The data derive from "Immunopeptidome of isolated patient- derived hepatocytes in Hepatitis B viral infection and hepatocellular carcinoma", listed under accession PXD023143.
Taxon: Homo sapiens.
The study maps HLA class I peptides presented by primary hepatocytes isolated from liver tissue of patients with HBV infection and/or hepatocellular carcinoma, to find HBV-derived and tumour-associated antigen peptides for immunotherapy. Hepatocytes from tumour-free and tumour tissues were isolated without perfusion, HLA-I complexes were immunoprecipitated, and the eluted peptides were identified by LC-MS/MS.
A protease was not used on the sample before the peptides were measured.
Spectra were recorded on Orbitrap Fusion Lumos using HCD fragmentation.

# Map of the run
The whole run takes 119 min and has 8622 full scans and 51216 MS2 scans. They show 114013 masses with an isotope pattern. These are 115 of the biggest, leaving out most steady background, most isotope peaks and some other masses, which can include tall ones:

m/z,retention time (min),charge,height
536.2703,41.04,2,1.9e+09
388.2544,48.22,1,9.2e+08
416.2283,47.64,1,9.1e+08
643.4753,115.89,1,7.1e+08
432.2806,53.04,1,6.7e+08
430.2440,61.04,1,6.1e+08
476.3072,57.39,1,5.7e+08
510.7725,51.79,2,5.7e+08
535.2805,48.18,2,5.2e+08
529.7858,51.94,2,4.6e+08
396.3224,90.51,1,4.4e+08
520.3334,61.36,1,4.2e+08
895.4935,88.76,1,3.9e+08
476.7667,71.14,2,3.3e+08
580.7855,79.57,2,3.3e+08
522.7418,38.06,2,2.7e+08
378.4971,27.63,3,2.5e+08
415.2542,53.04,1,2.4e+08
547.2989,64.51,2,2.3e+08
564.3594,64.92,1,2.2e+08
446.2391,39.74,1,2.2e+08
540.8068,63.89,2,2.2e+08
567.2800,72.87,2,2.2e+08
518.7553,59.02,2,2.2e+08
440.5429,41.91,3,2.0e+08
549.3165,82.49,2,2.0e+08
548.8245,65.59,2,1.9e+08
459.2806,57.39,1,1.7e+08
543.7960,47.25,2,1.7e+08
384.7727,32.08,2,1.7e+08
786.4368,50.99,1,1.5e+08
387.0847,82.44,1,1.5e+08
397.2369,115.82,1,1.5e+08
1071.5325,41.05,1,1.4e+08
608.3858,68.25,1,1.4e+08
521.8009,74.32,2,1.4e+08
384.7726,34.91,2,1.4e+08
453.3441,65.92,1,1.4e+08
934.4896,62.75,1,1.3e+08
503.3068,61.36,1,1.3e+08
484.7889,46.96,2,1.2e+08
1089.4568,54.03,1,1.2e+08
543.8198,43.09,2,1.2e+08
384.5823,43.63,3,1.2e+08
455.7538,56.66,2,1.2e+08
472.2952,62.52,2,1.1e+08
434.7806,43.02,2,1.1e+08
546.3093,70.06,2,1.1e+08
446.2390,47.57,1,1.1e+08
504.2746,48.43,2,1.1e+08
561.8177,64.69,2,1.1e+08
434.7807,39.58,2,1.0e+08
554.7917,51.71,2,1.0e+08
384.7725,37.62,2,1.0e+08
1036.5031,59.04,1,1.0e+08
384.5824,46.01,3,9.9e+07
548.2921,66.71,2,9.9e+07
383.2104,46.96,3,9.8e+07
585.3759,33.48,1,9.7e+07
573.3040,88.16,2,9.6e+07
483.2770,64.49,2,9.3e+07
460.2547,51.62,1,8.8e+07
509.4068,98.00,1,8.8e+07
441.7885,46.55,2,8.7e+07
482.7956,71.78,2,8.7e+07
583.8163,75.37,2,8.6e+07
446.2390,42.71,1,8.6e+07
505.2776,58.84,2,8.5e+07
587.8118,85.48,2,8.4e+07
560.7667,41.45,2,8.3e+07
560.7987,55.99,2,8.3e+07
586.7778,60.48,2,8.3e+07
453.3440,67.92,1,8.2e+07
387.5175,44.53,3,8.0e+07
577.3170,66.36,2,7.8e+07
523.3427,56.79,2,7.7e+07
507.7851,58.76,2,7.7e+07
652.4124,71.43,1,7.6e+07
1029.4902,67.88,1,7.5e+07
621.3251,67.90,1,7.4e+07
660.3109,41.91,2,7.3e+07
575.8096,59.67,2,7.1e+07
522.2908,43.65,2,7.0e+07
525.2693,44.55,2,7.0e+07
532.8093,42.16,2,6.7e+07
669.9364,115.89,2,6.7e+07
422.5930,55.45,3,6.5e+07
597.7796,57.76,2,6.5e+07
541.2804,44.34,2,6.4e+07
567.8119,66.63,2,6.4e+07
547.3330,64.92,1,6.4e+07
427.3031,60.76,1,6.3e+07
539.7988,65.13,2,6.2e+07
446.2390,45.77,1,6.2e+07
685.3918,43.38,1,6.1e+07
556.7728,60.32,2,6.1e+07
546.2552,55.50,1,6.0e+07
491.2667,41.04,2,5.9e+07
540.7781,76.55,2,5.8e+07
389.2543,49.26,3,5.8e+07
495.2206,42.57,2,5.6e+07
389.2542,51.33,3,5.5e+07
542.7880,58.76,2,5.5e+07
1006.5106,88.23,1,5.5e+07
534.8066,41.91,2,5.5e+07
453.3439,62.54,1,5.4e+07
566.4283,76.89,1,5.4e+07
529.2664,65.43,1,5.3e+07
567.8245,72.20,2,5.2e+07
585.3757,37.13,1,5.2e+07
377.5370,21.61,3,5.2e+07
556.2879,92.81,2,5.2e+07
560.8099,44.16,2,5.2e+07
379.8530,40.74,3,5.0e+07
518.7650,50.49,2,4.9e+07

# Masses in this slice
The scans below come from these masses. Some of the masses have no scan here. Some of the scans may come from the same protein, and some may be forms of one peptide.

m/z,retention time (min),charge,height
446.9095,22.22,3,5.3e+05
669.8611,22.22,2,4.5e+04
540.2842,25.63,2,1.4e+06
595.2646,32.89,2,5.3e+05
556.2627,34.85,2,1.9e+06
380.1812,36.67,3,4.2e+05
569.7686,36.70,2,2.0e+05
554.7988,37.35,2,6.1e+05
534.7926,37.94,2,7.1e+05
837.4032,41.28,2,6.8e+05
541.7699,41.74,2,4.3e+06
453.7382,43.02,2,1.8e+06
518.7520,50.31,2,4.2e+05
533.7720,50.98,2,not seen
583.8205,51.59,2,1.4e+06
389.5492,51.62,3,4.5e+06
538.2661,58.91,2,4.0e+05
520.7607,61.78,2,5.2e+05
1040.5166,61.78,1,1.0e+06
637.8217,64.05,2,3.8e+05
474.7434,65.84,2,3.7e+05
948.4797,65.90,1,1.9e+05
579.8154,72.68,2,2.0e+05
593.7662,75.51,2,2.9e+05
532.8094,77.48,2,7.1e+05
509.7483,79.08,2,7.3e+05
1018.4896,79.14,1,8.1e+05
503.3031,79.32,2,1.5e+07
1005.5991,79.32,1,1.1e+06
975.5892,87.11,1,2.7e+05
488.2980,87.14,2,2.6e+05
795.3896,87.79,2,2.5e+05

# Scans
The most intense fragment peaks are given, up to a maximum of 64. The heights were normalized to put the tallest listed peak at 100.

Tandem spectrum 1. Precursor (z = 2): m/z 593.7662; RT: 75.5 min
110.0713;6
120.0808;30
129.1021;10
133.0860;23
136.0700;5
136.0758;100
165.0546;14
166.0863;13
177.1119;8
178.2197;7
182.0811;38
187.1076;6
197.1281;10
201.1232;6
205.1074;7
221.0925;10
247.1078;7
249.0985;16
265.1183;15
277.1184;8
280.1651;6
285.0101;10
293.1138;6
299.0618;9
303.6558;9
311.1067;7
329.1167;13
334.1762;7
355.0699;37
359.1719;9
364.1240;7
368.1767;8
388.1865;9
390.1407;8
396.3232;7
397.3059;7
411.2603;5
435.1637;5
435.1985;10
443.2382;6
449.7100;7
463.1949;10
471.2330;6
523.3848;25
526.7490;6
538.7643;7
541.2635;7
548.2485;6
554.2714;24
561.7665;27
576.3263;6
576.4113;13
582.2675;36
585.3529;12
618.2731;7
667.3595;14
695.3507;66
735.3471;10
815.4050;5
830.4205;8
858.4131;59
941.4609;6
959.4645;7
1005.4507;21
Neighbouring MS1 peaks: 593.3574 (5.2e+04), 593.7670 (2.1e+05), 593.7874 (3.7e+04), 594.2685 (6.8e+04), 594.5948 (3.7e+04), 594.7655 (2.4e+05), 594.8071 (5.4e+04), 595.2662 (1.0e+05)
Best match: [-17.0265]-QLYGHIYM[+15.9949]Y
Confidence in the match: 99%
From: Urocanate hydratase (UROC1, Q96N76)
Fragment matches: 110.07 -> Imm-H, 136.08 -> Imm-Y, 182.08 -> y1, 197.13 -> a2, 265.12 -> y2-CH4SO, 311.11 -> y2-H2O, 329.12 -> y2, 334.18 -> LYG internal, 388.19 -> b3, 471.23 -> LYGH internal, 541.26 -> y4-CH4SO, 554.27 -> a5, 561.77 -> precursor-CH4SO++, 582.27 -> b5, 667.36 -> a6, 695.35 -> b6, 735.35 -> y6-CH4SO, 830.42 -> a7, 858.41 -> b7, 1005.45 -> b8

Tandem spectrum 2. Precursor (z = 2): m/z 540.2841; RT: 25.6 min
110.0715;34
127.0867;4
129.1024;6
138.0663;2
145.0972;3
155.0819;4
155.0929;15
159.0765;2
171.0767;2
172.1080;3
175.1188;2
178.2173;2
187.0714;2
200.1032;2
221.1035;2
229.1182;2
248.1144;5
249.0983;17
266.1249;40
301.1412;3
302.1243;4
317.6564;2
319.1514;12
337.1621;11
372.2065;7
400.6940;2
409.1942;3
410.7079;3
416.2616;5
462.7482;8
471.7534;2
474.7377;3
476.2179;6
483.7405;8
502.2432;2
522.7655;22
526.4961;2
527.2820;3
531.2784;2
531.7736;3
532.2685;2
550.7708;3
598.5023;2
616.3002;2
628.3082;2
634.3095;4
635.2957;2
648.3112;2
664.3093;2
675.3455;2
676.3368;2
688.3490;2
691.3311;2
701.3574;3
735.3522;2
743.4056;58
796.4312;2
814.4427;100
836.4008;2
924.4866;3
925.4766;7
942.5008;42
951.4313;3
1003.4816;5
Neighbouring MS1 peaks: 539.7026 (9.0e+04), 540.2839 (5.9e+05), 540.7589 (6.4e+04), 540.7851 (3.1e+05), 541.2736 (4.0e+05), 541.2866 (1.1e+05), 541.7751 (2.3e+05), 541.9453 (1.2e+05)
Best match: HQAPTERQL
Confidence in the match: 99%
From: Histone acetyltransferase KAT7 (KAT7, O95251)
Fragment matches: 110.07 -> Imm-H, 172.11 -> QA-CO internal, 200.10 -> QA internal, 248.11 -> b2-H2O, 249.10 -> b2-NH3, 266.12 -> b2, 319.15 -> b3-H2O, 337.16 -> b3, 372.21 -> y6++, 410.71 -> b7++, 416.26 -> y3, 462.75 -> y8-H2O++, 471.75 -> y8++, 474.74 -> b8++, 531.28 -> precursor-H2O++, 531.77 -> precursor-NH3++, 664.31 -> b6, 743.41 -> y6, 796.43 -> y7-H2O, 814.44 -> y7, 924.49 -> y8-H2O, 925.48 -> y8-NH3, 942.50 -> y8

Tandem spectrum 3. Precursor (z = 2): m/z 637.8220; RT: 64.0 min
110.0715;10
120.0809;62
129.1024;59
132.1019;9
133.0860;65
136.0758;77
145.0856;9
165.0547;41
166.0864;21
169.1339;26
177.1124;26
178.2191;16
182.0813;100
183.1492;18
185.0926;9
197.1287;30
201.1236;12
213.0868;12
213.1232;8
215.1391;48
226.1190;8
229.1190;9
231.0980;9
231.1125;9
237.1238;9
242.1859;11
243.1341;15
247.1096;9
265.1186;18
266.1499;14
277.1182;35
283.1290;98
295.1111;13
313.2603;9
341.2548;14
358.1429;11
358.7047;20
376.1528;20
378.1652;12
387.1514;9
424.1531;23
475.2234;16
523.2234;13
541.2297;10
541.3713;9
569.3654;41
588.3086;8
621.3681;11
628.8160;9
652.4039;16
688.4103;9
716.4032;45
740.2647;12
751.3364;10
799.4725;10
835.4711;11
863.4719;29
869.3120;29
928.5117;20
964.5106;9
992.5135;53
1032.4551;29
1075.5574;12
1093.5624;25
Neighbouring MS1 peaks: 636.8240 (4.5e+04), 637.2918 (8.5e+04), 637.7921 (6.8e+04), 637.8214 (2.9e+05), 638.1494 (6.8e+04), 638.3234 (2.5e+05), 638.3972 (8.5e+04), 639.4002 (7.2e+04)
Best match: KIVEVM[+15.9949]FETY
Confidence in the match: 99%
From: Actin-related protein 2 (ACTR2, P61160)
Fragment matches: 120.08 -> Imm-F, 136.08 -> Imm-Y, 182.08 -> y1, 201.12 -> VE-CO internal, 213.09 -> ET-H2O internal, 229.12 -> VE internal, 231.10 -> ET internal, 242.19 -> b2, 247.11 -> VM[+15.9949] internal, 265.12 -> y2-H2O, 277.12 -> FE internal, 283.13 -> y2, 295.11 -> M[+15.9949]F internal, 313.26 -> a3, 341.25 -> b3, 358.14 -> EVM[+15.9949]-H2O internal, 358.70 -> b6++, 376.15 -> EVM[+15.9949] internal, 378.17 -> FET internal, 424.15 -> M[+15.9949]FE internal, 475.22 -> VEVM[+15.9949] internal, 523.22 -> EVM[+15.9949]F internal, 541.23 -> y4-H2O, 541.37 -> a5, 569.37 -> b5, 628.82 -> precursor-H2O++, 652.40 -> b6-CH4SO, 688.41 -> a6, 716.40 -> b6, 799.47 -> b7-CH4SO, 835.47 -> a7, 863.47 -> b7, 928.51 -> b8-CH4SO, 992.51 -> b8, 1075.56 -> b9-H2O, 1093.56 -> b9

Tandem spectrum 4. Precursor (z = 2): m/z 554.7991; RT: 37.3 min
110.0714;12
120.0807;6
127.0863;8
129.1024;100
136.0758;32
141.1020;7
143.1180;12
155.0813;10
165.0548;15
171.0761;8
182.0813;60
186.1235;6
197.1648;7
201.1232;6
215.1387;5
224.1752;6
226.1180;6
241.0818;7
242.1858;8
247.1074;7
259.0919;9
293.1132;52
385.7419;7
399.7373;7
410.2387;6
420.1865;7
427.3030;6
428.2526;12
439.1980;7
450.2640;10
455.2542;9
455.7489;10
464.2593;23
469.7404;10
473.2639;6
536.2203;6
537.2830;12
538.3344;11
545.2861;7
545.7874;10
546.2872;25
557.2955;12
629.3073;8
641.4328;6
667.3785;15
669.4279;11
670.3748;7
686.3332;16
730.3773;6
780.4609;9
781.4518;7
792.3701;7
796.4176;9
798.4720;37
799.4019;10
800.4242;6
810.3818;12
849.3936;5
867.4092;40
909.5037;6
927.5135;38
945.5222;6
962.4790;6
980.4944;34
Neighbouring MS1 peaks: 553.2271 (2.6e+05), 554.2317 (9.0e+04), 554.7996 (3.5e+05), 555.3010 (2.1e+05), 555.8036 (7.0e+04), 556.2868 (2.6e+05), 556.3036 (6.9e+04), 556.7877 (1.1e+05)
Best match: KLGKEIEEY
Confidence in the match: 99%
From: Exosome RNA helicase MTR4 (MTREX, P42285)
Fragment matches: 136.08 -> Imm-Y, 182.08 -> y1, 186.12 -> GK internal, 224.18 -> b2-H2O, 241.08 -> EE-H2O internal, 242.19 -> b2, 259.09 -> EE internal, 293.11 -> y2-H2O, 399.74 -> b7++, 427.30 -> b4, 428.25 -> LGKE internal, 455.25 -> b8-H2O++, 455.75 -> b8-NH3++, 464.26 -> b8++, 538.33 -> b5-H2O, 545.79 -> precursor-H2O++, 546.29 -> precursor-NH3++, 641.43 -> a6, 669.43 -> b6, 780.46 -> b7-H2O, 781.45 -> b7-NH3, 792.37 -> y6-H2O, 798.47 -> b7, 810.38 -> y6, 849.39 -> y7-H2O, 867.41 -> y7, 909.50 -> b8-H2O, 927.51 -> b8, 962.48 -> y8-H2O, 980.49 -> y8

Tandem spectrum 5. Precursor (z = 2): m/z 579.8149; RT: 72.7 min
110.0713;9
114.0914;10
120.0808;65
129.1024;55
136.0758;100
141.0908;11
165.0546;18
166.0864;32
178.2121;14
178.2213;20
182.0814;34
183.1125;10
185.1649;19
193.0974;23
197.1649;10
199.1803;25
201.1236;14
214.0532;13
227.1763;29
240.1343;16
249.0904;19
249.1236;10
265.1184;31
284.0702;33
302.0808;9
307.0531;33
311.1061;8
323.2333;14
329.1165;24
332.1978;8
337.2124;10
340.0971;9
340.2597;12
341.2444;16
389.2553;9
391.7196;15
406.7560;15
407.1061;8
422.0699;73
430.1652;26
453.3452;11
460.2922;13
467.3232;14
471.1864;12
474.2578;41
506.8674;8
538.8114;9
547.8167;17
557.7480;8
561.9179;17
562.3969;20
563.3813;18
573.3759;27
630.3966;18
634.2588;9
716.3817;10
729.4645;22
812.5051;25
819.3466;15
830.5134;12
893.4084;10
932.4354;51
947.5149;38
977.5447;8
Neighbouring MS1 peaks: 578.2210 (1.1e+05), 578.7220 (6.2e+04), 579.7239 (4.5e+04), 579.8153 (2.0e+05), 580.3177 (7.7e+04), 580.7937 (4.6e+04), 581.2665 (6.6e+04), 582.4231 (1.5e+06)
Best match: KLFALGVTM[+15.9949]Y
Confidence in the match: 99%
From: Urocanate hydratase (UROC1, Q96N76)
Fragment matches: 120.08 -> Imm-F, 136.08 -> Imm-Y, 182.08 -> y1, 265.12 -> y2-CH4SO, 311.11 -> y2-H2O, 329.12 -> y2, 332.20 -> LFA internal, 389.26 -> b3, 406.76 -> b8-H2O++, 430.17 -> y3, 460.29 -> b4, 547.82 -> precursor-CH4SO++, 573.38 -> b5, 630.40 -> b6, 729.46 -> b7, 812.51 -> b8-H2O, 830.51 -> b8, 977.54 -> b9

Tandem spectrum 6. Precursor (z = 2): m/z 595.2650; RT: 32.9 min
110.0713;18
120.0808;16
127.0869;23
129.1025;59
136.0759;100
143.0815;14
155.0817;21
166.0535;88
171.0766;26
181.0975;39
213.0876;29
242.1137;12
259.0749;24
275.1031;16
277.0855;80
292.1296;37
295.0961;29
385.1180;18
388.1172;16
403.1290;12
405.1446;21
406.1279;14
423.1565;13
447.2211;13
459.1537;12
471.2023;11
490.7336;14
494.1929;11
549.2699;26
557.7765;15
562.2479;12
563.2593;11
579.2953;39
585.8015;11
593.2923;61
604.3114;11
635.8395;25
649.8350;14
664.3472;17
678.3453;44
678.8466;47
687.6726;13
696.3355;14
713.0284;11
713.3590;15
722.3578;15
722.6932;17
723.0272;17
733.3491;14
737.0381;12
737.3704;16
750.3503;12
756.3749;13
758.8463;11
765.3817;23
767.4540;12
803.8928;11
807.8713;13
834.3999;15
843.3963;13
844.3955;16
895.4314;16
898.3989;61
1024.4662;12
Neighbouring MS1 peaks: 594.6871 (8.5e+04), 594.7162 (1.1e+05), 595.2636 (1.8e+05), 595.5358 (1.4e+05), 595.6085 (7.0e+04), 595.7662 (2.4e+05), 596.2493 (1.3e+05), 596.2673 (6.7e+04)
Best match: YQKEFAQEM[+15.9949]
Confidence in the match: 99%
From: Sushi domain-containing protein 1 (SUSD1, Q6UWL2)
Fragment matches: 120.08 -> Imm-F, 136.08 -> Imm-Y, 166.05 -> y1, 275.10 -> b2-NH3, 277.09 -> y2-H2O, 292.13 -> b2, 295.10 -> y2, 405.14 -> y3-H2O, 406.13 -> y3-NH3, 423.16 -> y3, 494.19 -> y4, 549.27 -> b4, 696.34 -> b5, 750.35 -> b6-NH3, 834.40 -> y7-CH4SO, 895.43 -> b7, 898.40 -> y7, 1024.47 -> b8

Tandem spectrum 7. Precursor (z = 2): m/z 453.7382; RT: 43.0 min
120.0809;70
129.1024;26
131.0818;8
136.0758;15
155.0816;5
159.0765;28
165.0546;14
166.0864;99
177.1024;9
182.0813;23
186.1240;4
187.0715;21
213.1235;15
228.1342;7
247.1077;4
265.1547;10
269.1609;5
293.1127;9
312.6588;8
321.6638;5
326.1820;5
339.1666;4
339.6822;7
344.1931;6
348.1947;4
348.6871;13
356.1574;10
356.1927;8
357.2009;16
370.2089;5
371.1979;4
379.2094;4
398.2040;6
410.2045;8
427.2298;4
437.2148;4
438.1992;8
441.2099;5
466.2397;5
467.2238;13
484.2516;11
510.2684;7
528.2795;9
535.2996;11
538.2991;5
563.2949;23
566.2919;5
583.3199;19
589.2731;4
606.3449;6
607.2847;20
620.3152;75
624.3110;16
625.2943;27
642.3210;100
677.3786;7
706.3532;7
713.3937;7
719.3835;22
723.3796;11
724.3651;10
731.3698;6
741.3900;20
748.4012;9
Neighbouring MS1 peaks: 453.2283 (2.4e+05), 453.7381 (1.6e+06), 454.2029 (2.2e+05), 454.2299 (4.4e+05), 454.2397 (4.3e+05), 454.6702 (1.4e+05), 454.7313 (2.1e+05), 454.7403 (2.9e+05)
Best match: GTKGPSNVF
Confidence in the match: 99%
From: Exosome RNA helicase MTR4 (MTREX, P42285)
Fragment matches: 120.08 -> Imm-F, 131.08 -> a2, 155.08 -> GP internal, 159.08 -> b2, 166.09 -> y1, 186.12 -> KG internal, 265.15 -> y2, 269.16 -> b3-H2O, 312.66 -> b7-H2O++, 321.66 -> b7++, 326.18 -> b4-H2O, 344.19 -> b4, 356.16 -> GPSN internal, 370.21 -> KGPS internal, 371.20 -> b8++, 398.20 -> PSNV internal, 510.27 -> b6-H2O, 528.28 -> b6, 624.31 -> b7-H2O, 625.29 -> b7-NH3, 642.32 -> b7, 713.39 -> a8, 723.38 -> b8-H2O, 724.37 -> b8-NH3, 731.37 -> y7-NH3, 741.39 -> b8, 748.40 -> y7
Likely also present: DAVGPRSGF [z=2] - 187.07 -> b2, 466.24 -> y4, 563.29 -> y5, 620.32 -> y6, 719.38 -> y7

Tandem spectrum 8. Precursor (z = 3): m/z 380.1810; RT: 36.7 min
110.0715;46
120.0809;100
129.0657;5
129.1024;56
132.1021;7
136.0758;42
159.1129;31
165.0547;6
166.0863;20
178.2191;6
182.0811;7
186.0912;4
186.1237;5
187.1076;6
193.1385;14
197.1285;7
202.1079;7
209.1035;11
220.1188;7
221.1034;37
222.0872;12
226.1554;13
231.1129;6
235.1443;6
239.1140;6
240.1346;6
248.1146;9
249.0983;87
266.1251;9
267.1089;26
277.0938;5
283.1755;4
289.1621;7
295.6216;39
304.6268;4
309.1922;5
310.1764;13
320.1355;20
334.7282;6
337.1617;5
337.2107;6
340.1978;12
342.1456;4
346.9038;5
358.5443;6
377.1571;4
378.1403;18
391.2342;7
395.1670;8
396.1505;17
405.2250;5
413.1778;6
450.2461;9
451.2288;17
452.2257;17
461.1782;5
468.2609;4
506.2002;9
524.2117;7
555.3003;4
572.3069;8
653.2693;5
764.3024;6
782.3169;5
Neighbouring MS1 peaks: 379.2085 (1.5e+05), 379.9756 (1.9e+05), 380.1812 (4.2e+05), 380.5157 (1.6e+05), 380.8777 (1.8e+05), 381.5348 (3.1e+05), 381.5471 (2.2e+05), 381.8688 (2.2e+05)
Best match: EHEQFQHAI
Confidence in the match: 99%
From: Triple functional domain protein (TRIO, O75962)
Fragment matches: 110.07 -> Imm-H, 120.08 -> Imm-F, 132.10 -> y1, 209.10 -> HA internal, 239.11 -> a2, 249.10 -> b2-H2O, 266.13 -> QH internal, 267.11 -> b2, 337.16 -> QHA internal, 340.20 -> y3, 377.16 -> HEQ-H2O internal, 378.14 -> b3-H2O, 395.17 -> HEQ internal, 396.15 -> b3, 450.25 -> y4-H2O, 451.23 -> y4-NH3, 468.26 -> y4, 506.20 -> b4-H2O, 524.21 -> b4, 653.27 -> b5-H2O, 782.32 -> b6-NH3

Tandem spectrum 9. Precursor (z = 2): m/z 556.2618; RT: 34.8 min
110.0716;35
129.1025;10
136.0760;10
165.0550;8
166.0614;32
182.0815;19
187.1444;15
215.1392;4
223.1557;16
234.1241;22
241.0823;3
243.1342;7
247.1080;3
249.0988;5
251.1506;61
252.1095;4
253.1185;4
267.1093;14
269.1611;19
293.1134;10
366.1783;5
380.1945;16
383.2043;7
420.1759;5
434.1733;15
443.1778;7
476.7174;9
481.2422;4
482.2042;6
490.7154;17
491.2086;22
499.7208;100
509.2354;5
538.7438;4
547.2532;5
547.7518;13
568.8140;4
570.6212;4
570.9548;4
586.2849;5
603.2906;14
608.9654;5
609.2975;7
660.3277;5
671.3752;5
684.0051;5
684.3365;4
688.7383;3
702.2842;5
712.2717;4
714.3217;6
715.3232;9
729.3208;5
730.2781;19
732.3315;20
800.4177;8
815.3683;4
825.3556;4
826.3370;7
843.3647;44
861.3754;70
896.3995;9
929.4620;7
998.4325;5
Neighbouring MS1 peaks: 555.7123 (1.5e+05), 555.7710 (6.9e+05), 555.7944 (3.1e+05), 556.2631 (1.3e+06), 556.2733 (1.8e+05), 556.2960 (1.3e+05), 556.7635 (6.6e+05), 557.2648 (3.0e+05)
Best match: IHEEGYNHL
Confidence in the match: 99%
From: Macrophage-expressed gene 1 protein (MPEG1, Q2M385)
Fragment matches: 110.07 -> Imm-H, 136.08 -> Imm-Y, 223.16 -> a2, 249.10 -> HE-H2O internal, 251.15 -> b2, 252.11 -> NH internal, 267.11 -> HE internal, 269.16 -> y2, 366.18 -> y3-NH3, 380.19 -> b3, 383.20 -> y3, 481.24 -> a4, 482.20 -> b8-NH3++, 490.72 -> b8++, 491.21 -> y8-NH3++, 499.72 -> y8++, 509.24 -> b4, 547.25 -> precursor-H2O++, 547.75 -> precursor-NH3++, 603.29 -> y5, 714.32 -> y6-H2O, 729.32 -> b6, 732.33 -> y6, 815.37 -> a7, 825.36 -> b7-H2O, 826.34 -> b7-NH3, 843.36 -> b7, 861.38 -> y7, 998.43 -> y8

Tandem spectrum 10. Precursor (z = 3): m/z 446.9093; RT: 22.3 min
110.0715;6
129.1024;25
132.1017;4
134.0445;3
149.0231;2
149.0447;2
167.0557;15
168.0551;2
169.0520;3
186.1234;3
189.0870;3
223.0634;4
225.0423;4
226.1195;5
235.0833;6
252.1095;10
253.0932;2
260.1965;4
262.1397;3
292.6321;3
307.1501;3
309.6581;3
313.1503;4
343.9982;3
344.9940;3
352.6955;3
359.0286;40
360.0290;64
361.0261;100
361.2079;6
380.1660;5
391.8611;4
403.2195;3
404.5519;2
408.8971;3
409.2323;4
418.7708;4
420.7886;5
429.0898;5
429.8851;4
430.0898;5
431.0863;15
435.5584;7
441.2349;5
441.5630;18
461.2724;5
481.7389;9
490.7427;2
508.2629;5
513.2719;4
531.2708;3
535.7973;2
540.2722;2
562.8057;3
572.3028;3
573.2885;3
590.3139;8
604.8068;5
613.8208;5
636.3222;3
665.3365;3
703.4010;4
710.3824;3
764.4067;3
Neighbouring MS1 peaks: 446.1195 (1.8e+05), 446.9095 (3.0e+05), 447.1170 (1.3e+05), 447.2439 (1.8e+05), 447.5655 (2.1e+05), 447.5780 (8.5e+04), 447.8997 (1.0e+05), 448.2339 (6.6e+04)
Best match: NHQKQLESNKI
Confidence in the match: 99%
From: Prosaposin (PSAP, P07602)
Fragment matches: 110.07 -> Imm-H, 132.10 -> y1, 235.08 -> b2-NH3, 252.11 -> b2, 260.20 -> y2, 309.66 -> b5-H2O++, 380.17 -> b3, 408.90 -> y10+++, 409.23 -> y10+++ M+1, 441.23 -> precursor-NH3+++, 461.27 -> y4, 508.26 -> b4, 535.80 -> y9-NH3++, 540.27 -> b9++, 572.30 -> y5-H2O, 573.29 -> y5-NH3, 590.31 -> y5, 636.32 -> b5, 703.40 -> y6

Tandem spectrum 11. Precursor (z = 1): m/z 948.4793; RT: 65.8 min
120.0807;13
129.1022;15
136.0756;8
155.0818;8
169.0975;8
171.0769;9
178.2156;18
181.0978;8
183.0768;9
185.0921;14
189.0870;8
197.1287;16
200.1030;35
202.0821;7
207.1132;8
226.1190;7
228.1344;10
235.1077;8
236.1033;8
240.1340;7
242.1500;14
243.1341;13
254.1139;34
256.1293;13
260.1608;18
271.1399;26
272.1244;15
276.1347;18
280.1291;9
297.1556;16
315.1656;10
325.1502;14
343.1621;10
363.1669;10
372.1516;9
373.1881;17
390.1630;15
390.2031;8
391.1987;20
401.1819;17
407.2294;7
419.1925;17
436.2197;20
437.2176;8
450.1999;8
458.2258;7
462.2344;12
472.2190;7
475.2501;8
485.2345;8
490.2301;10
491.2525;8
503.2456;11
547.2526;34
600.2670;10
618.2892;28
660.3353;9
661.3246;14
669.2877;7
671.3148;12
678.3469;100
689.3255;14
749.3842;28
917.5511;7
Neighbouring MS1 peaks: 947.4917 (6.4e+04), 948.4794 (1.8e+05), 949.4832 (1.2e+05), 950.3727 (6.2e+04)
Best match: AQAPSSFQL
Confidence in the match: 98%
From: C-1-tetrahydrofolate synthase, cytoplasmic (MTHFD1, P11586)
Fragment matches: 120.08 -> Imm-F, 200.10 -> b2, 242.15 -> y2-H2O, 254.11 -> PSS-H2O internal, 256.13 -> APS internal, 260.16 -> y2, 271.14 -> b3, 272.12 -> PSS internal, 297.16 -> QAP internal, 343.16 -> APSS internal, 363.17 -> SFQ internal, 407.23 -> y3, 419.19 -> PSSF internal, 437.22 -> b5-H2O, 450.20 -> SSFQ internal, 547.25 -> PSSFQ internal, 660.34 -> y6-H2O, 661.32 -> y6-NH3, 671.31 -> b7-H2O, 678.35 -> y6, 689.33 -> b7, 749.38 -> y7

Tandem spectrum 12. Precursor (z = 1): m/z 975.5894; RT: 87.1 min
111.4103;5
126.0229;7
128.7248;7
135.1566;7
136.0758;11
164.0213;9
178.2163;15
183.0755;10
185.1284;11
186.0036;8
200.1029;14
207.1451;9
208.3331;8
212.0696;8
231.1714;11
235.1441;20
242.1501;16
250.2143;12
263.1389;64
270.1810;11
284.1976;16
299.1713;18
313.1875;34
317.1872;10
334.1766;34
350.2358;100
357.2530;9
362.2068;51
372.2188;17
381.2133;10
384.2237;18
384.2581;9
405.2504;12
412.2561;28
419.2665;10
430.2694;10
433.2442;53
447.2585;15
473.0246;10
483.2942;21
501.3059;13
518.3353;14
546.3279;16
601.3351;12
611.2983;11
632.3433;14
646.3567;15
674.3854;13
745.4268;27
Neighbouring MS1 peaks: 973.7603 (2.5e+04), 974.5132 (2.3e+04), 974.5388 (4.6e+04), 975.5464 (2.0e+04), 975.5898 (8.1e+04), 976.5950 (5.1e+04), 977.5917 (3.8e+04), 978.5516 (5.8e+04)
Best match: VYVAIQAVL
Confidence in the match: 99%
From: Actin-related protein 2 (ACTR2, P61160)
Fragment matches: 136.08 -> Imm-Y, 231.17 -> y2, 235.14 -> a2, 263.14 -> b2, 284.20 -> y3-H2O, 299.17 -> QAV internal, 313.19 -> AIQ internal, 334.18 -> YVA internal, 362.21 -> b3, 384.22 -> AIQA internal, 405.25 -> a4, 412.26 -> y4-H2O, 430.27 -> y4, 433.24 -> b4, 447.26 -> YVAI internal, 518.34 -> a5, 546.33 -> b5, 674.39 -> b6, 745.43 -> b7

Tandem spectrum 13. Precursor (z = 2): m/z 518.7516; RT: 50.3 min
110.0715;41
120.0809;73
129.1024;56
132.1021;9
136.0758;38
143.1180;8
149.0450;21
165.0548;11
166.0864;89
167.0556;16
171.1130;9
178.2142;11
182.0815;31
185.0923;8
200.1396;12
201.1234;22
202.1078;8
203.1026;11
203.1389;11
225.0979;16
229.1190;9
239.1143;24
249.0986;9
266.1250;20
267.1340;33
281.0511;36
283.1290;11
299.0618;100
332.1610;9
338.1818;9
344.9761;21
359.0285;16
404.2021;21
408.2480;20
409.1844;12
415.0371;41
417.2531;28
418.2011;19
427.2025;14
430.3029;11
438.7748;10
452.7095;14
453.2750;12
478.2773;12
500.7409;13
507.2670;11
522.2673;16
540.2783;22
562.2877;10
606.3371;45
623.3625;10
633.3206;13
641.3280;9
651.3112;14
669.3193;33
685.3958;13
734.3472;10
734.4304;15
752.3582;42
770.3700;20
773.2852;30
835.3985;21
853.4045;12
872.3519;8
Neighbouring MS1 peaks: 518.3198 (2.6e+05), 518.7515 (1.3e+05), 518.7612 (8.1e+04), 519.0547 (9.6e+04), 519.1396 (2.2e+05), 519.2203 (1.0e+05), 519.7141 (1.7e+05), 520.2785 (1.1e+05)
Best match: THSTLETTF
Confidence in the match: 99%
From: Neuron navigator 2 (NAV2, Q8IVL1)
Fragment matches: 110.07 -> Imm-H, 120.08 -> Imm-F, 166.09 -> y1, 239.11 -> b2, 267.13 -> y2, 409.18 -> b4-H2O, 427.20 -> b8-H2O++, 522.27 -> b5-H2O, 540.28 -> b5, 641.33 -> a6, 651.31 -> b6-H2O, 669.32 -> b6, 752.36 -> b7-H2O, 770.37 -> b7, 853.40 -> b8-H2O

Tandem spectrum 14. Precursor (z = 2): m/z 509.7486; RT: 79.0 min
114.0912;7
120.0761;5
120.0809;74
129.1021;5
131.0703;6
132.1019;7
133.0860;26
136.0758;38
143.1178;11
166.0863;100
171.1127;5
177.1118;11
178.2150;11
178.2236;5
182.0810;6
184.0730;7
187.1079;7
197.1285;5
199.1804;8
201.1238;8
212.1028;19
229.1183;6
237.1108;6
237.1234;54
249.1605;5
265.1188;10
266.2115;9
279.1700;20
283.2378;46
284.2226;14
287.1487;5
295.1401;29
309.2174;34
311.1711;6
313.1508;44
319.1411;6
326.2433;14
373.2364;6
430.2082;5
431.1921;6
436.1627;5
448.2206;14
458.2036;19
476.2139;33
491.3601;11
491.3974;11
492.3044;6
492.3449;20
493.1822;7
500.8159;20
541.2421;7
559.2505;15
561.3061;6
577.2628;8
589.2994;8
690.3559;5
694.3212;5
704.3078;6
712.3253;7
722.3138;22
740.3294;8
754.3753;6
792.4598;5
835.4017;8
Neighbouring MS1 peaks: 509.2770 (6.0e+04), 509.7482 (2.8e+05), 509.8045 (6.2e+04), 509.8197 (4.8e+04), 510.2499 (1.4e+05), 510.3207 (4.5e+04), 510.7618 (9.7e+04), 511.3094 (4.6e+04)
Best match: TYPNTYIF
Confidence in the match: 98%
From: Short transient receptor potential channel 4-associated protein (TRPC4AP, Q8TEL6)
Fragment matches: 120.08 -> Imm-F, 136.08 -> Imm-Y, 166.09 -> y1, 212.10 -> PN internal, 237.12 -> a2, 265.12 -> b2, 279.17 -> y2, 295.14 -> PNT-H2O internal, 313.15 -> PNT internal, 448.22 -> a4, 458.20 -> b4-H2O, 476.21 -> b4, 559.25 -> b5-H2O, 577.26 -> b5, 589.30 -> PNTYI internal, 712.33 -> a6, 722.31 -> b6-H2O, 740.33 -> b6, 754.38 -> y6, 835.40 -> b7-H2O

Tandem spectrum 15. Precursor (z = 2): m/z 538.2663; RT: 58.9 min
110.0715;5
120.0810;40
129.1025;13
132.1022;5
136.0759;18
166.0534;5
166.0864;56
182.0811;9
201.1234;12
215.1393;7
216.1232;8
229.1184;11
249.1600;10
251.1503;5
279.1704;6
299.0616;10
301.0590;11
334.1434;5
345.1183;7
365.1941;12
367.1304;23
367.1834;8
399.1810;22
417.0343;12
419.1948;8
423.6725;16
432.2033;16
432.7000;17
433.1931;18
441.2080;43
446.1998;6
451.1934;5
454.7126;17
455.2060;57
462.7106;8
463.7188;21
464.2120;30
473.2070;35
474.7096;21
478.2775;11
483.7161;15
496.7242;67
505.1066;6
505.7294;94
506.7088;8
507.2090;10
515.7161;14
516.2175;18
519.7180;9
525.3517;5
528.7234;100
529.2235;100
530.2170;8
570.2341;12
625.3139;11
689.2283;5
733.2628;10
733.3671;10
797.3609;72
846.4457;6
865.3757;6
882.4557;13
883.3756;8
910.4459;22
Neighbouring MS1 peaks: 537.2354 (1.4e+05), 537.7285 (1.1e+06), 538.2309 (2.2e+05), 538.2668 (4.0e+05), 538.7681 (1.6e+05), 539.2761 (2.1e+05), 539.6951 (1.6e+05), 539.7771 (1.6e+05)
Best match: VQHIM[+15.9949]GDIF
Confidence in the match: 99%
From: Urocanate hydratase (UROC1, Q96N76)
Fragment matches: 110.07 -> Imm-H, 120.08 -> Imm-F, 166.09 -> y1, 279.17 -> y2, 365.19 -> b3, 399.18 -> b7++, 455.21 -> HIM[+15.9949]G internal, 478.28 -> b4, 625.31 -> b5, 733.37 -> b7-CH4SO, 797.36 -> b7, 846.45 -> b8-CH4SO, 882.46 -> a8, 910.45 -> b8

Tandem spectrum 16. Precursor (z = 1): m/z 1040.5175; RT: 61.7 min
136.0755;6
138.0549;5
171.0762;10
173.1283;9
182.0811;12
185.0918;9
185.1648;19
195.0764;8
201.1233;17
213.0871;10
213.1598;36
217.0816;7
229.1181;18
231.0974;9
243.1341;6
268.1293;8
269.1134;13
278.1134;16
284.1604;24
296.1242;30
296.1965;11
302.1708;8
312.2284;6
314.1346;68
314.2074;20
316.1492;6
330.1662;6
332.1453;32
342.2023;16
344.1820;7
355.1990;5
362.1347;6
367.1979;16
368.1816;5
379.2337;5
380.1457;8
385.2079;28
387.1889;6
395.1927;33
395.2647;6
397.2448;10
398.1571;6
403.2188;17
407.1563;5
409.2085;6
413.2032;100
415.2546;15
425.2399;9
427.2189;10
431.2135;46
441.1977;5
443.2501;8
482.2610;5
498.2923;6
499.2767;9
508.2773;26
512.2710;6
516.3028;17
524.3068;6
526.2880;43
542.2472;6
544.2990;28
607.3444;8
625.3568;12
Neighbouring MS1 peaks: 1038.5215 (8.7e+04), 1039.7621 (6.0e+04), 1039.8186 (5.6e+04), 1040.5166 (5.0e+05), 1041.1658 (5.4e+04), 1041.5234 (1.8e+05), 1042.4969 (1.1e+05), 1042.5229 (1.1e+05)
Best match: ETTVLVESY
Confidence in the match: 99%
From: Actin-related protein 2 (ACTR2, P61160)
Fragment matches: 136.08 -> Imm-Y, 182.08 -> y1, 231.10 -> b2, 269.11 -> y2, 284.16 -> TTV-H2O internal, 296.20 -> TVL-H2O internal, 302.17 -> TTV internal, 312.23 -> VLV internal, 314.21 -> TVL internal, 316.15 -> VES internal, 332.15 -> b3, 342.20 -> LVE internal, 380.15 -> y3-H2O, 398.16 -> y3, 403.22 -> a4, 413.20 -> b4-H2O, 415.25 -> TTVL internal, 431.21 -> b4, 516.30 -> a5, 526.29 -> b5-H2O, 544.30 -> b5, 625.36 -> b6-H2O

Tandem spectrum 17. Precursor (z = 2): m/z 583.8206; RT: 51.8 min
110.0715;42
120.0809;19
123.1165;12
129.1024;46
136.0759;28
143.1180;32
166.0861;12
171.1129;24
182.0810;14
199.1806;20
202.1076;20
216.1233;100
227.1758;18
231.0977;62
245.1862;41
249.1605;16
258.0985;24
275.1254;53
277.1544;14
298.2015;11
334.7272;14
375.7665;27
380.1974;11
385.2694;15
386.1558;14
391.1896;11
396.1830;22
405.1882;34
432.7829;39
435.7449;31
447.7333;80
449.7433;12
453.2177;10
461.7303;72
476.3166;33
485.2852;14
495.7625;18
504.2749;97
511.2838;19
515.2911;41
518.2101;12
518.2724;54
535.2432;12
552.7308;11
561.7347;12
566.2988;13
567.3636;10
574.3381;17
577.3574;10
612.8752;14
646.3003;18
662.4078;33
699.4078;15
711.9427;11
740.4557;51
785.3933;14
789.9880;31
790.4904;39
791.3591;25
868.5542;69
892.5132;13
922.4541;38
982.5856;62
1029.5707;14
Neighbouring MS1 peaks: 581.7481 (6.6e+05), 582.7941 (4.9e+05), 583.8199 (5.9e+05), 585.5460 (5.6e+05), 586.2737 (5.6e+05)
Best match: HHENKYLLL
Confidence in the match: 99%
From: Short transient receptor potential channel 4-associated protein (TRPC4AP, Q8TEL6)
Fragment matches: 110.07 -> Imm-H, 136.08 -> Imm-Y, 227.18 -> y2-H2O, 245.19 -> y2, 275.13 -> b2, 386.16 -> b3-H2O, 396.18 -> b6-H2O++, 405.19 -> b6++, 453.22 -> b7-NH3++, 461.73 -> b7++, 515.29 -> y8++, 518.21 -> b4, 518.27 -> b8++, 646.30 -> b5, 791.36 -> b6-H2O, 892.51 -> y7, 922.45 -> b7, 1029.57 -> y8

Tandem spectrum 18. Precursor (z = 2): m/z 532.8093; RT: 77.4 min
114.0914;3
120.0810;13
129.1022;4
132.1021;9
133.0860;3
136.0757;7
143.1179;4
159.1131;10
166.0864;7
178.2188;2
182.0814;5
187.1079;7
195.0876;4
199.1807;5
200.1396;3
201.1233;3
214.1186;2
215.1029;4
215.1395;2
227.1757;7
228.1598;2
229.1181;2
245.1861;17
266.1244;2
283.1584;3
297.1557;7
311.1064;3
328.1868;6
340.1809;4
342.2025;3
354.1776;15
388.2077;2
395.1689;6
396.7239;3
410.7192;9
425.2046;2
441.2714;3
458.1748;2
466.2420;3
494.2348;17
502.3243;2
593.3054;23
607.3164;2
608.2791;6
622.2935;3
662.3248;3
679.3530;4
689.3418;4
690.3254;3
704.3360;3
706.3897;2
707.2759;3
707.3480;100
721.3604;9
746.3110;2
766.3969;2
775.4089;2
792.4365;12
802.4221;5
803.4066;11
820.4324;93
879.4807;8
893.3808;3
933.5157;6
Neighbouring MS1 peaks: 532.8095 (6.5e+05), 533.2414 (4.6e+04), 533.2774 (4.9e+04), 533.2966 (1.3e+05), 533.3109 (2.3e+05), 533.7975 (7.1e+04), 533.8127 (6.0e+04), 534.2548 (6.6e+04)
Best match: GHAEVVNLLL
Confidence in the match: 99%
From: Poly [ADP-ribose] polymerase tankyrase-2 (TNKS2, Q9H2K2)
Fragment matches: 114.09 -> y1-H2O, 132.10 -> y1, 195.09 -> b2, 201.12 -> EV-CO internal, 214.12 -> VN internal, 227.18 -> y2-H2O, 229.12 -> EV internal, 245.19 -> y2, 266.12 -> b3, 297.16 -> b6++, 328.19 -> EVV internal, 354.18 -> b7++, 395.17 -> b4, 410.72 -> b8++, 466.24 -> a5, 494.23 -> b5, 593.31 -> b6, 679.35 -> a7, 689.34 -> b7-H2O, 690.33 -> b7-NH3, 707.35 -> b7, 792.44 -> a8, 802.42 -> b8-H2O, 803.41 -> b8-NH3, 820.43 -> b8, 933.52 -> b9

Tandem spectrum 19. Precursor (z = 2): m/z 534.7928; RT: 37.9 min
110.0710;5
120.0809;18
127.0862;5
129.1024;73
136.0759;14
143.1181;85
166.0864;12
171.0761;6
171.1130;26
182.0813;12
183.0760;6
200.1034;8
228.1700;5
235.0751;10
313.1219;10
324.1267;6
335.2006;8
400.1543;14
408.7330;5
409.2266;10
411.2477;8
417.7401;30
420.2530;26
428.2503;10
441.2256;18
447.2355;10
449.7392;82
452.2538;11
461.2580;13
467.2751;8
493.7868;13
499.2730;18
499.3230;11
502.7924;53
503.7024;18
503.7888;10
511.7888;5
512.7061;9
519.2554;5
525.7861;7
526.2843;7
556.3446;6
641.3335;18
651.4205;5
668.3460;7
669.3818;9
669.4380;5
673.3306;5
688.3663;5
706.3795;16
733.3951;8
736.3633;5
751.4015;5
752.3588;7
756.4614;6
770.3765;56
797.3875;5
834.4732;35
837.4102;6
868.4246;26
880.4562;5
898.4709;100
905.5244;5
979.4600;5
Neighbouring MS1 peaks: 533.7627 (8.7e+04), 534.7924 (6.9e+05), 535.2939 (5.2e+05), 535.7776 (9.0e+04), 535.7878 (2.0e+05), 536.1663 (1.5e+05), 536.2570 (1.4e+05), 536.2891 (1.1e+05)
Best match: AVKEKISM[+15.9949]F
Confidence in the match: 99%
From: CTP synthase 2 (CTPS2, Q9NRF8)
Fragment matches: 120.08 -> Imm-F, 143.12 -> a2, 166.09 -> y1, 171.11 -> b2, 228.17 -> VK internal, 235.08 -> SM[+15.9949] internal, 313.12 -> y2, 400.15 -> y3, 417.74 -> y7-CH4SO++, 428.25 -> b4, 441.23 -> y7-NH3++, 449.74 -> y7++, 452.25 -> b8++, 467.28 -> y8-CH4SO++, 499.27 -> y8++, 499.32 -> KEKI internal, 502.79 -> precursor-CH4SO++, 525.79 -> precursor-H2O++, 526.28 -> precursor-NH3++, 556.34 -> b5, 641.33 -> y5, 651.42 -> b6-H2O, 706.38 -> y6-CH4SO, 752.36 -> y6-H2O, 756.46 -> b7, 770.38 -> y6, 834.47 -> y7-CH4SO, 880.46 -> y7-H2O, 898.47 -> y7

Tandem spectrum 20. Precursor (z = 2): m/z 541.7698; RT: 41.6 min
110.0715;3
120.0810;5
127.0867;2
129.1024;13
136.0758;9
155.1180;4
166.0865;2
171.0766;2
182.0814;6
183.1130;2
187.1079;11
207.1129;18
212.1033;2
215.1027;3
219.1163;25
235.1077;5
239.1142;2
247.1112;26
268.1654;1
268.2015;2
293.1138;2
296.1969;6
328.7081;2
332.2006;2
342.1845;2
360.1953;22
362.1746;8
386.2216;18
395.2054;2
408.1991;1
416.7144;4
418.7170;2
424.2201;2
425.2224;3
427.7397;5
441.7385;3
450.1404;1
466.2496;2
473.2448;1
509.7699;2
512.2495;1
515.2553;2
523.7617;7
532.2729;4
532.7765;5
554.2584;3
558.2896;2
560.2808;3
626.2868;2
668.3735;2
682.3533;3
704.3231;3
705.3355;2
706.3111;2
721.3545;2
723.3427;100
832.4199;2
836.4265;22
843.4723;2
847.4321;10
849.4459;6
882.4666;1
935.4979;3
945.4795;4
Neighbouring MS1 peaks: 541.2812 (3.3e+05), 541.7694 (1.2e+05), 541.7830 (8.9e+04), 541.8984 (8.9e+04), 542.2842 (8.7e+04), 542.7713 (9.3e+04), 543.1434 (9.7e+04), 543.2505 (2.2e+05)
Best match: M[+15.9949]VIPNYSSR
Confidence in the match: 99%
From: Urocanate hydratase (UROC1, Q96N76)
Fragment matches: 136.08 -> Imm-Y, 183.11 -> b2-CH4SO, 212.10 -> PN internal, 219.12 -> a2, 247.11 -> b2, 296.20 -> b3-CH4SO, 332.20 -> a3, 342.18 -> b3-H2O, 360.20 -> b3, 362.17 -> y6++, 418.72 -> y7++, 509.77 -> precursor-CH4SO++, 512.25 -> y4, 626.29 -> y5, 705.34 -> y6-H2O, 706.31 -> y6-NH3, 723.34 -> y6, 836.43 -> y7, 935.50 -> y8

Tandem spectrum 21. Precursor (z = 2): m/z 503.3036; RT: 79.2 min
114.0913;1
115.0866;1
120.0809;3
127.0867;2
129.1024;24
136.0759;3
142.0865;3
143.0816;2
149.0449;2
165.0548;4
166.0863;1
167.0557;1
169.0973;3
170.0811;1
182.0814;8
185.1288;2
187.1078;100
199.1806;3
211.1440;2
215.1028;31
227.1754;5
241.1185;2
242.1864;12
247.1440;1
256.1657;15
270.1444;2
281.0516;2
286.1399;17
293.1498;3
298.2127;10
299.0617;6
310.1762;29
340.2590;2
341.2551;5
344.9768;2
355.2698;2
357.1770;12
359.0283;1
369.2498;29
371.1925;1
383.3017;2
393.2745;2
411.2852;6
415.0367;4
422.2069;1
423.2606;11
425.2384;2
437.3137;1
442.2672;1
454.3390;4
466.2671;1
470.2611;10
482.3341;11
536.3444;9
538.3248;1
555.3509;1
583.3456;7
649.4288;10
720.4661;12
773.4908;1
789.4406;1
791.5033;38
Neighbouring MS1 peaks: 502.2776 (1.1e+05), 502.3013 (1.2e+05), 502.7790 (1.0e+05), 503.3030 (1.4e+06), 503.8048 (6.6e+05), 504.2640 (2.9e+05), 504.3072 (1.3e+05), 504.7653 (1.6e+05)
Best match: DVAALLIKY
Confidence in the match: 99%
From: Poly [ADP-ribose] polymerase tankyrase-2 (TNKS2, Q9H2K2)
Fragment matches: 115.09 -> AA-CO internal, 136.08 -> Imm-Y, 143.08 -> AA internal, 182.08 -> y1, 185.13 -> AL internal, 187.11 -> a2, 199.18 -> LL-CO internal, 215.10 -> b2, 227.18 -> LL internal, 242.19 -> IK internal, 256.17 -> AAL internal, 286.14 -> b3, 293.15 -> y2-NH3, 298.21 -> ALL internal, 310.18 -> y2, 340.26 -> LLI internal, 355.27 -> LIK internal, 357.18 -> b4, 369.25 -> AALL internal, 423.26 -> y3, 442.27 -> a5, 470.26 -> b5, 536.34 -> y4, 555.35 -> a6, 583.35 -> b6, 649.43 -> y5, 720.47 -> y6, 791.50 -> y7

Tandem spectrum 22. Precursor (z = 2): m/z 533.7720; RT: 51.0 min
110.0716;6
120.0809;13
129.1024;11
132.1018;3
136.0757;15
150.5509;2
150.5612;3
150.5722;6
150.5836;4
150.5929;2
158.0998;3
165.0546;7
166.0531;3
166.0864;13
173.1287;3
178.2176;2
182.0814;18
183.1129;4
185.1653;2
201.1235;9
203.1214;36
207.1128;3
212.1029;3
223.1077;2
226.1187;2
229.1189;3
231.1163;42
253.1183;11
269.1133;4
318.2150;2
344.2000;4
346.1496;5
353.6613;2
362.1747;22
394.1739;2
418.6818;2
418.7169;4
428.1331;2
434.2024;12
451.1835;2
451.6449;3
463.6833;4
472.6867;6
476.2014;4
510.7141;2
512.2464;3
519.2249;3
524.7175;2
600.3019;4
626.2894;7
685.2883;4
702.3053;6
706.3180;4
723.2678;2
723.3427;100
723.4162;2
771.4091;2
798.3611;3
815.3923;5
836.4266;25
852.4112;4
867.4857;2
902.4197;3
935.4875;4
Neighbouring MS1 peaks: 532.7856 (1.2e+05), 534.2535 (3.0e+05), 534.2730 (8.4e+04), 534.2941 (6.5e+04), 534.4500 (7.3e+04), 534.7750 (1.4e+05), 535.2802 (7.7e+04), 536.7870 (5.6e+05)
Against scan 20, the neutral mass is about 16.00 Da lighter. Recurring here: scan 20's y4, y5, y6, y6++, y7, y7++ and y8. Moved by the same mass: that scan's b2 to 231.12, b3 to 344.20.
Best match: MVIPNYSSR
Confidence in the match: 99%
From: Urocanate hydratase (UROC1, Q96N76)
Fragment matches: 136.08 -> Imm-Y, 203.12 -> a2, 212.10 -> PN internal, 231.12 -> b2, 344.20 -> b3, 353.66 -> y6-NH3++, 362.17 -> y6++, 418.72 -> y7++, 512.25 -> y4, 626.29 -> y5, 706.32 -> y6-NH3, 723.34 -> y6, 836.43 -> y7, 935.49 -> y8

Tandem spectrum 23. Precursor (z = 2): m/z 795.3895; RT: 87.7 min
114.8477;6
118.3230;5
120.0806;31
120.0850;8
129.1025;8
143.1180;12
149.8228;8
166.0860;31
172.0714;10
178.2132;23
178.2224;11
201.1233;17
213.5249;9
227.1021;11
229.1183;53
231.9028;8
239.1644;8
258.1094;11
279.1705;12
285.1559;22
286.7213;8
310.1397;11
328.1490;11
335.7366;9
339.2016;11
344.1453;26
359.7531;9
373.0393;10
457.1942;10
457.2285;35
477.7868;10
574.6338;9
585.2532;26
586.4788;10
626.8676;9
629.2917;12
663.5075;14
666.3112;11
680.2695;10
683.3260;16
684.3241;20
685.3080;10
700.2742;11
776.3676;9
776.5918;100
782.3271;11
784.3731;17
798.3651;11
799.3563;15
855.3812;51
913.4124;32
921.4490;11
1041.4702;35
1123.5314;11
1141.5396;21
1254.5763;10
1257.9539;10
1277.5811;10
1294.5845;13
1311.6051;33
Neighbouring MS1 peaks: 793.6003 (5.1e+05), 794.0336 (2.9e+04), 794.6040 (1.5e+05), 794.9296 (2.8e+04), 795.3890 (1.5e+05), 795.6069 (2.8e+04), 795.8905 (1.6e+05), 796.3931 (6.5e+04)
Best match: IDLDPETEQVNGLF
Confidence in the match: 99%
From: C-1-tetrahydrofolate synthase, cytoplasmic (MTHFD1, P11586)
Fragment matches: 120.08 -> Imm-F, 166.09 -> y1, 201.12 -> a2, 229.12 -> b2, 279.17 -> y2, 285.16 -> NGL internal, 310.14 -> PET-H2O internal, 328.15 -> PET internal, 344.15 -> DLD internal, 457.19 -> PETE internal, 457.23 -> b4, 585.25 -> PETEQ internal, 683.33 -> b6, 684.32 -> PETEQV internal, 784.37 -> b7, 913.41 -> b8, 1041.47 -> b9, 1254.58 -> b11, 1294.58 -> b12-NH3, 1311.61 -> b12

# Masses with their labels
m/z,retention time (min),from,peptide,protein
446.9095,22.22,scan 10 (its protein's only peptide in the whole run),NHQKQLESNKI,PSAP (rests on one peptide)
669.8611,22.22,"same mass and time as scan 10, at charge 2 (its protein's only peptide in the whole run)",NHQKQLESNKI,PSAP (rests on one peptide)
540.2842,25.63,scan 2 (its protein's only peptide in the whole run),HQAPTERQL,KAT7 (rests on one peptide)
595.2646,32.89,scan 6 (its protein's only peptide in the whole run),YQKEFAQEM[+15.9949],SUSD1 (rests on one peptide)
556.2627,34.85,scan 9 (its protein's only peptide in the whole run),IHEEGYNHL,MPEG1 (rests on one peptide)
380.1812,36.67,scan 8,EHEQFQHAI,TRIO
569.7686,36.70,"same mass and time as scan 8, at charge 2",EHEQFQHAI,TRIO
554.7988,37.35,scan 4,KLGKEIEEY,MTREX
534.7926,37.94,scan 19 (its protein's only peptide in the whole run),AVKEKISM[+15.9949]F,CTPS2 (rests on one peptide)
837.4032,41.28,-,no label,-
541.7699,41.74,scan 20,M[+15.9949]VIPNYSSR,UROC1
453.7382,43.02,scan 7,GTKGPSNVF,MTREX
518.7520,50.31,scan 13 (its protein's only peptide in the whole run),THSTLETTF,NAV2 (rests on one peptide)
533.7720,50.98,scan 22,MVIPNYSSR,UROC1
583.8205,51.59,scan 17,HHENKYLLL,TRPC4AP
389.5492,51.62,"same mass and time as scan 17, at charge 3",HHENKYLLL,TRPC4AP
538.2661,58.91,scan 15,VQHIM[+15.9949]GDIF,UROC1
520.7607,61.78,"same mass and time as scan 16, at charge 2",ETTVLVESY,ACTR2
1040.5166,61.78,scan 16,ETTVLVESY,ACTR2
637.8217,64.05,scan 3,KIVEVM[+15.9949]FETY,ACTR2
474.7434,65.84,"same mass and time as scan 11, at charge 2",AQAPSSFQL,MTHFD1
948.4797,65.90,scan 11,AQAPSSFQL,MTHFD1
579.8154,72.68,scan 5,KLFALGVTM[+15.9949]Y,UROC1
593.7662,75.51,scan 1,[-17.0265]-QLYGHIYM[+15.9949]Y,UROC1
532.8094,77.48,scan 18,GHAEVVNLLL,TNKS2
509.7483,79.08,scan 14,TYPNTYIF,TRPC4AP
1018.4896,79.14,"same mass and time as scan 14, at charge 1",TYPNTYIF,TRPC4AP
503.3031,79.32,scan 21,DVAALLIKY,TNKS2
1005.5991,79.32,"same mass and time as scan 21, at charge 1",DVAALLIKY,TNKS2
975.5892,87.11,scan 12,VYVAIQAVL,ACTR2
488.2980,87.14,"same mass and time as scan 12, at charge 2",VYVAIQAVL,ACTR2
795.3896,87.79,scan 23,IDLDPETEQVNGLF,MTHFD1

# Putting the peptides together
- Scans 1, 5, 15, 20 and 22: 4 peptides of Urocanate hydratase (UROC1, Q96N76). These scans cover residues 69-77, 180-188, 193-202 and 434-442 of its 676 residues.
- Scans 3, 12 and 16: 3 peptides of Actin-related protein 2 (ACTR2, P61160). These scans cover residues 122-131, 136-144 and 236-244 of its 394 residues.
- Scans 4 and 7: 2 peptides of Exosome RNA helicase MTR4 (MTREX, P42285). These scans cover residues 367-375 and 635-643 of its 1042 residues.
- Scans 11 and 23: 2 peptides of C-1-tetrahydrofolate synthase, cytoplasmic (MTHFD1, P11586). These scans cover residues 806-814 and 922-935 of its 935 residues.
- Scans 14 and 17: 2 peptides of Short transient receptor potential channel 4-associated protein (TRPC4AP, Q8TEL6). These scans cover residues 124-131 and 468-476 of its 797 residues.
- Scans 18 and 21: 2 peptides of Poly [ADP-ribose] polymerase tankyrase-2 (TNKS2, Q9H2K2). These scans cover residues 102-111 and 726-734 of its 1166 residues.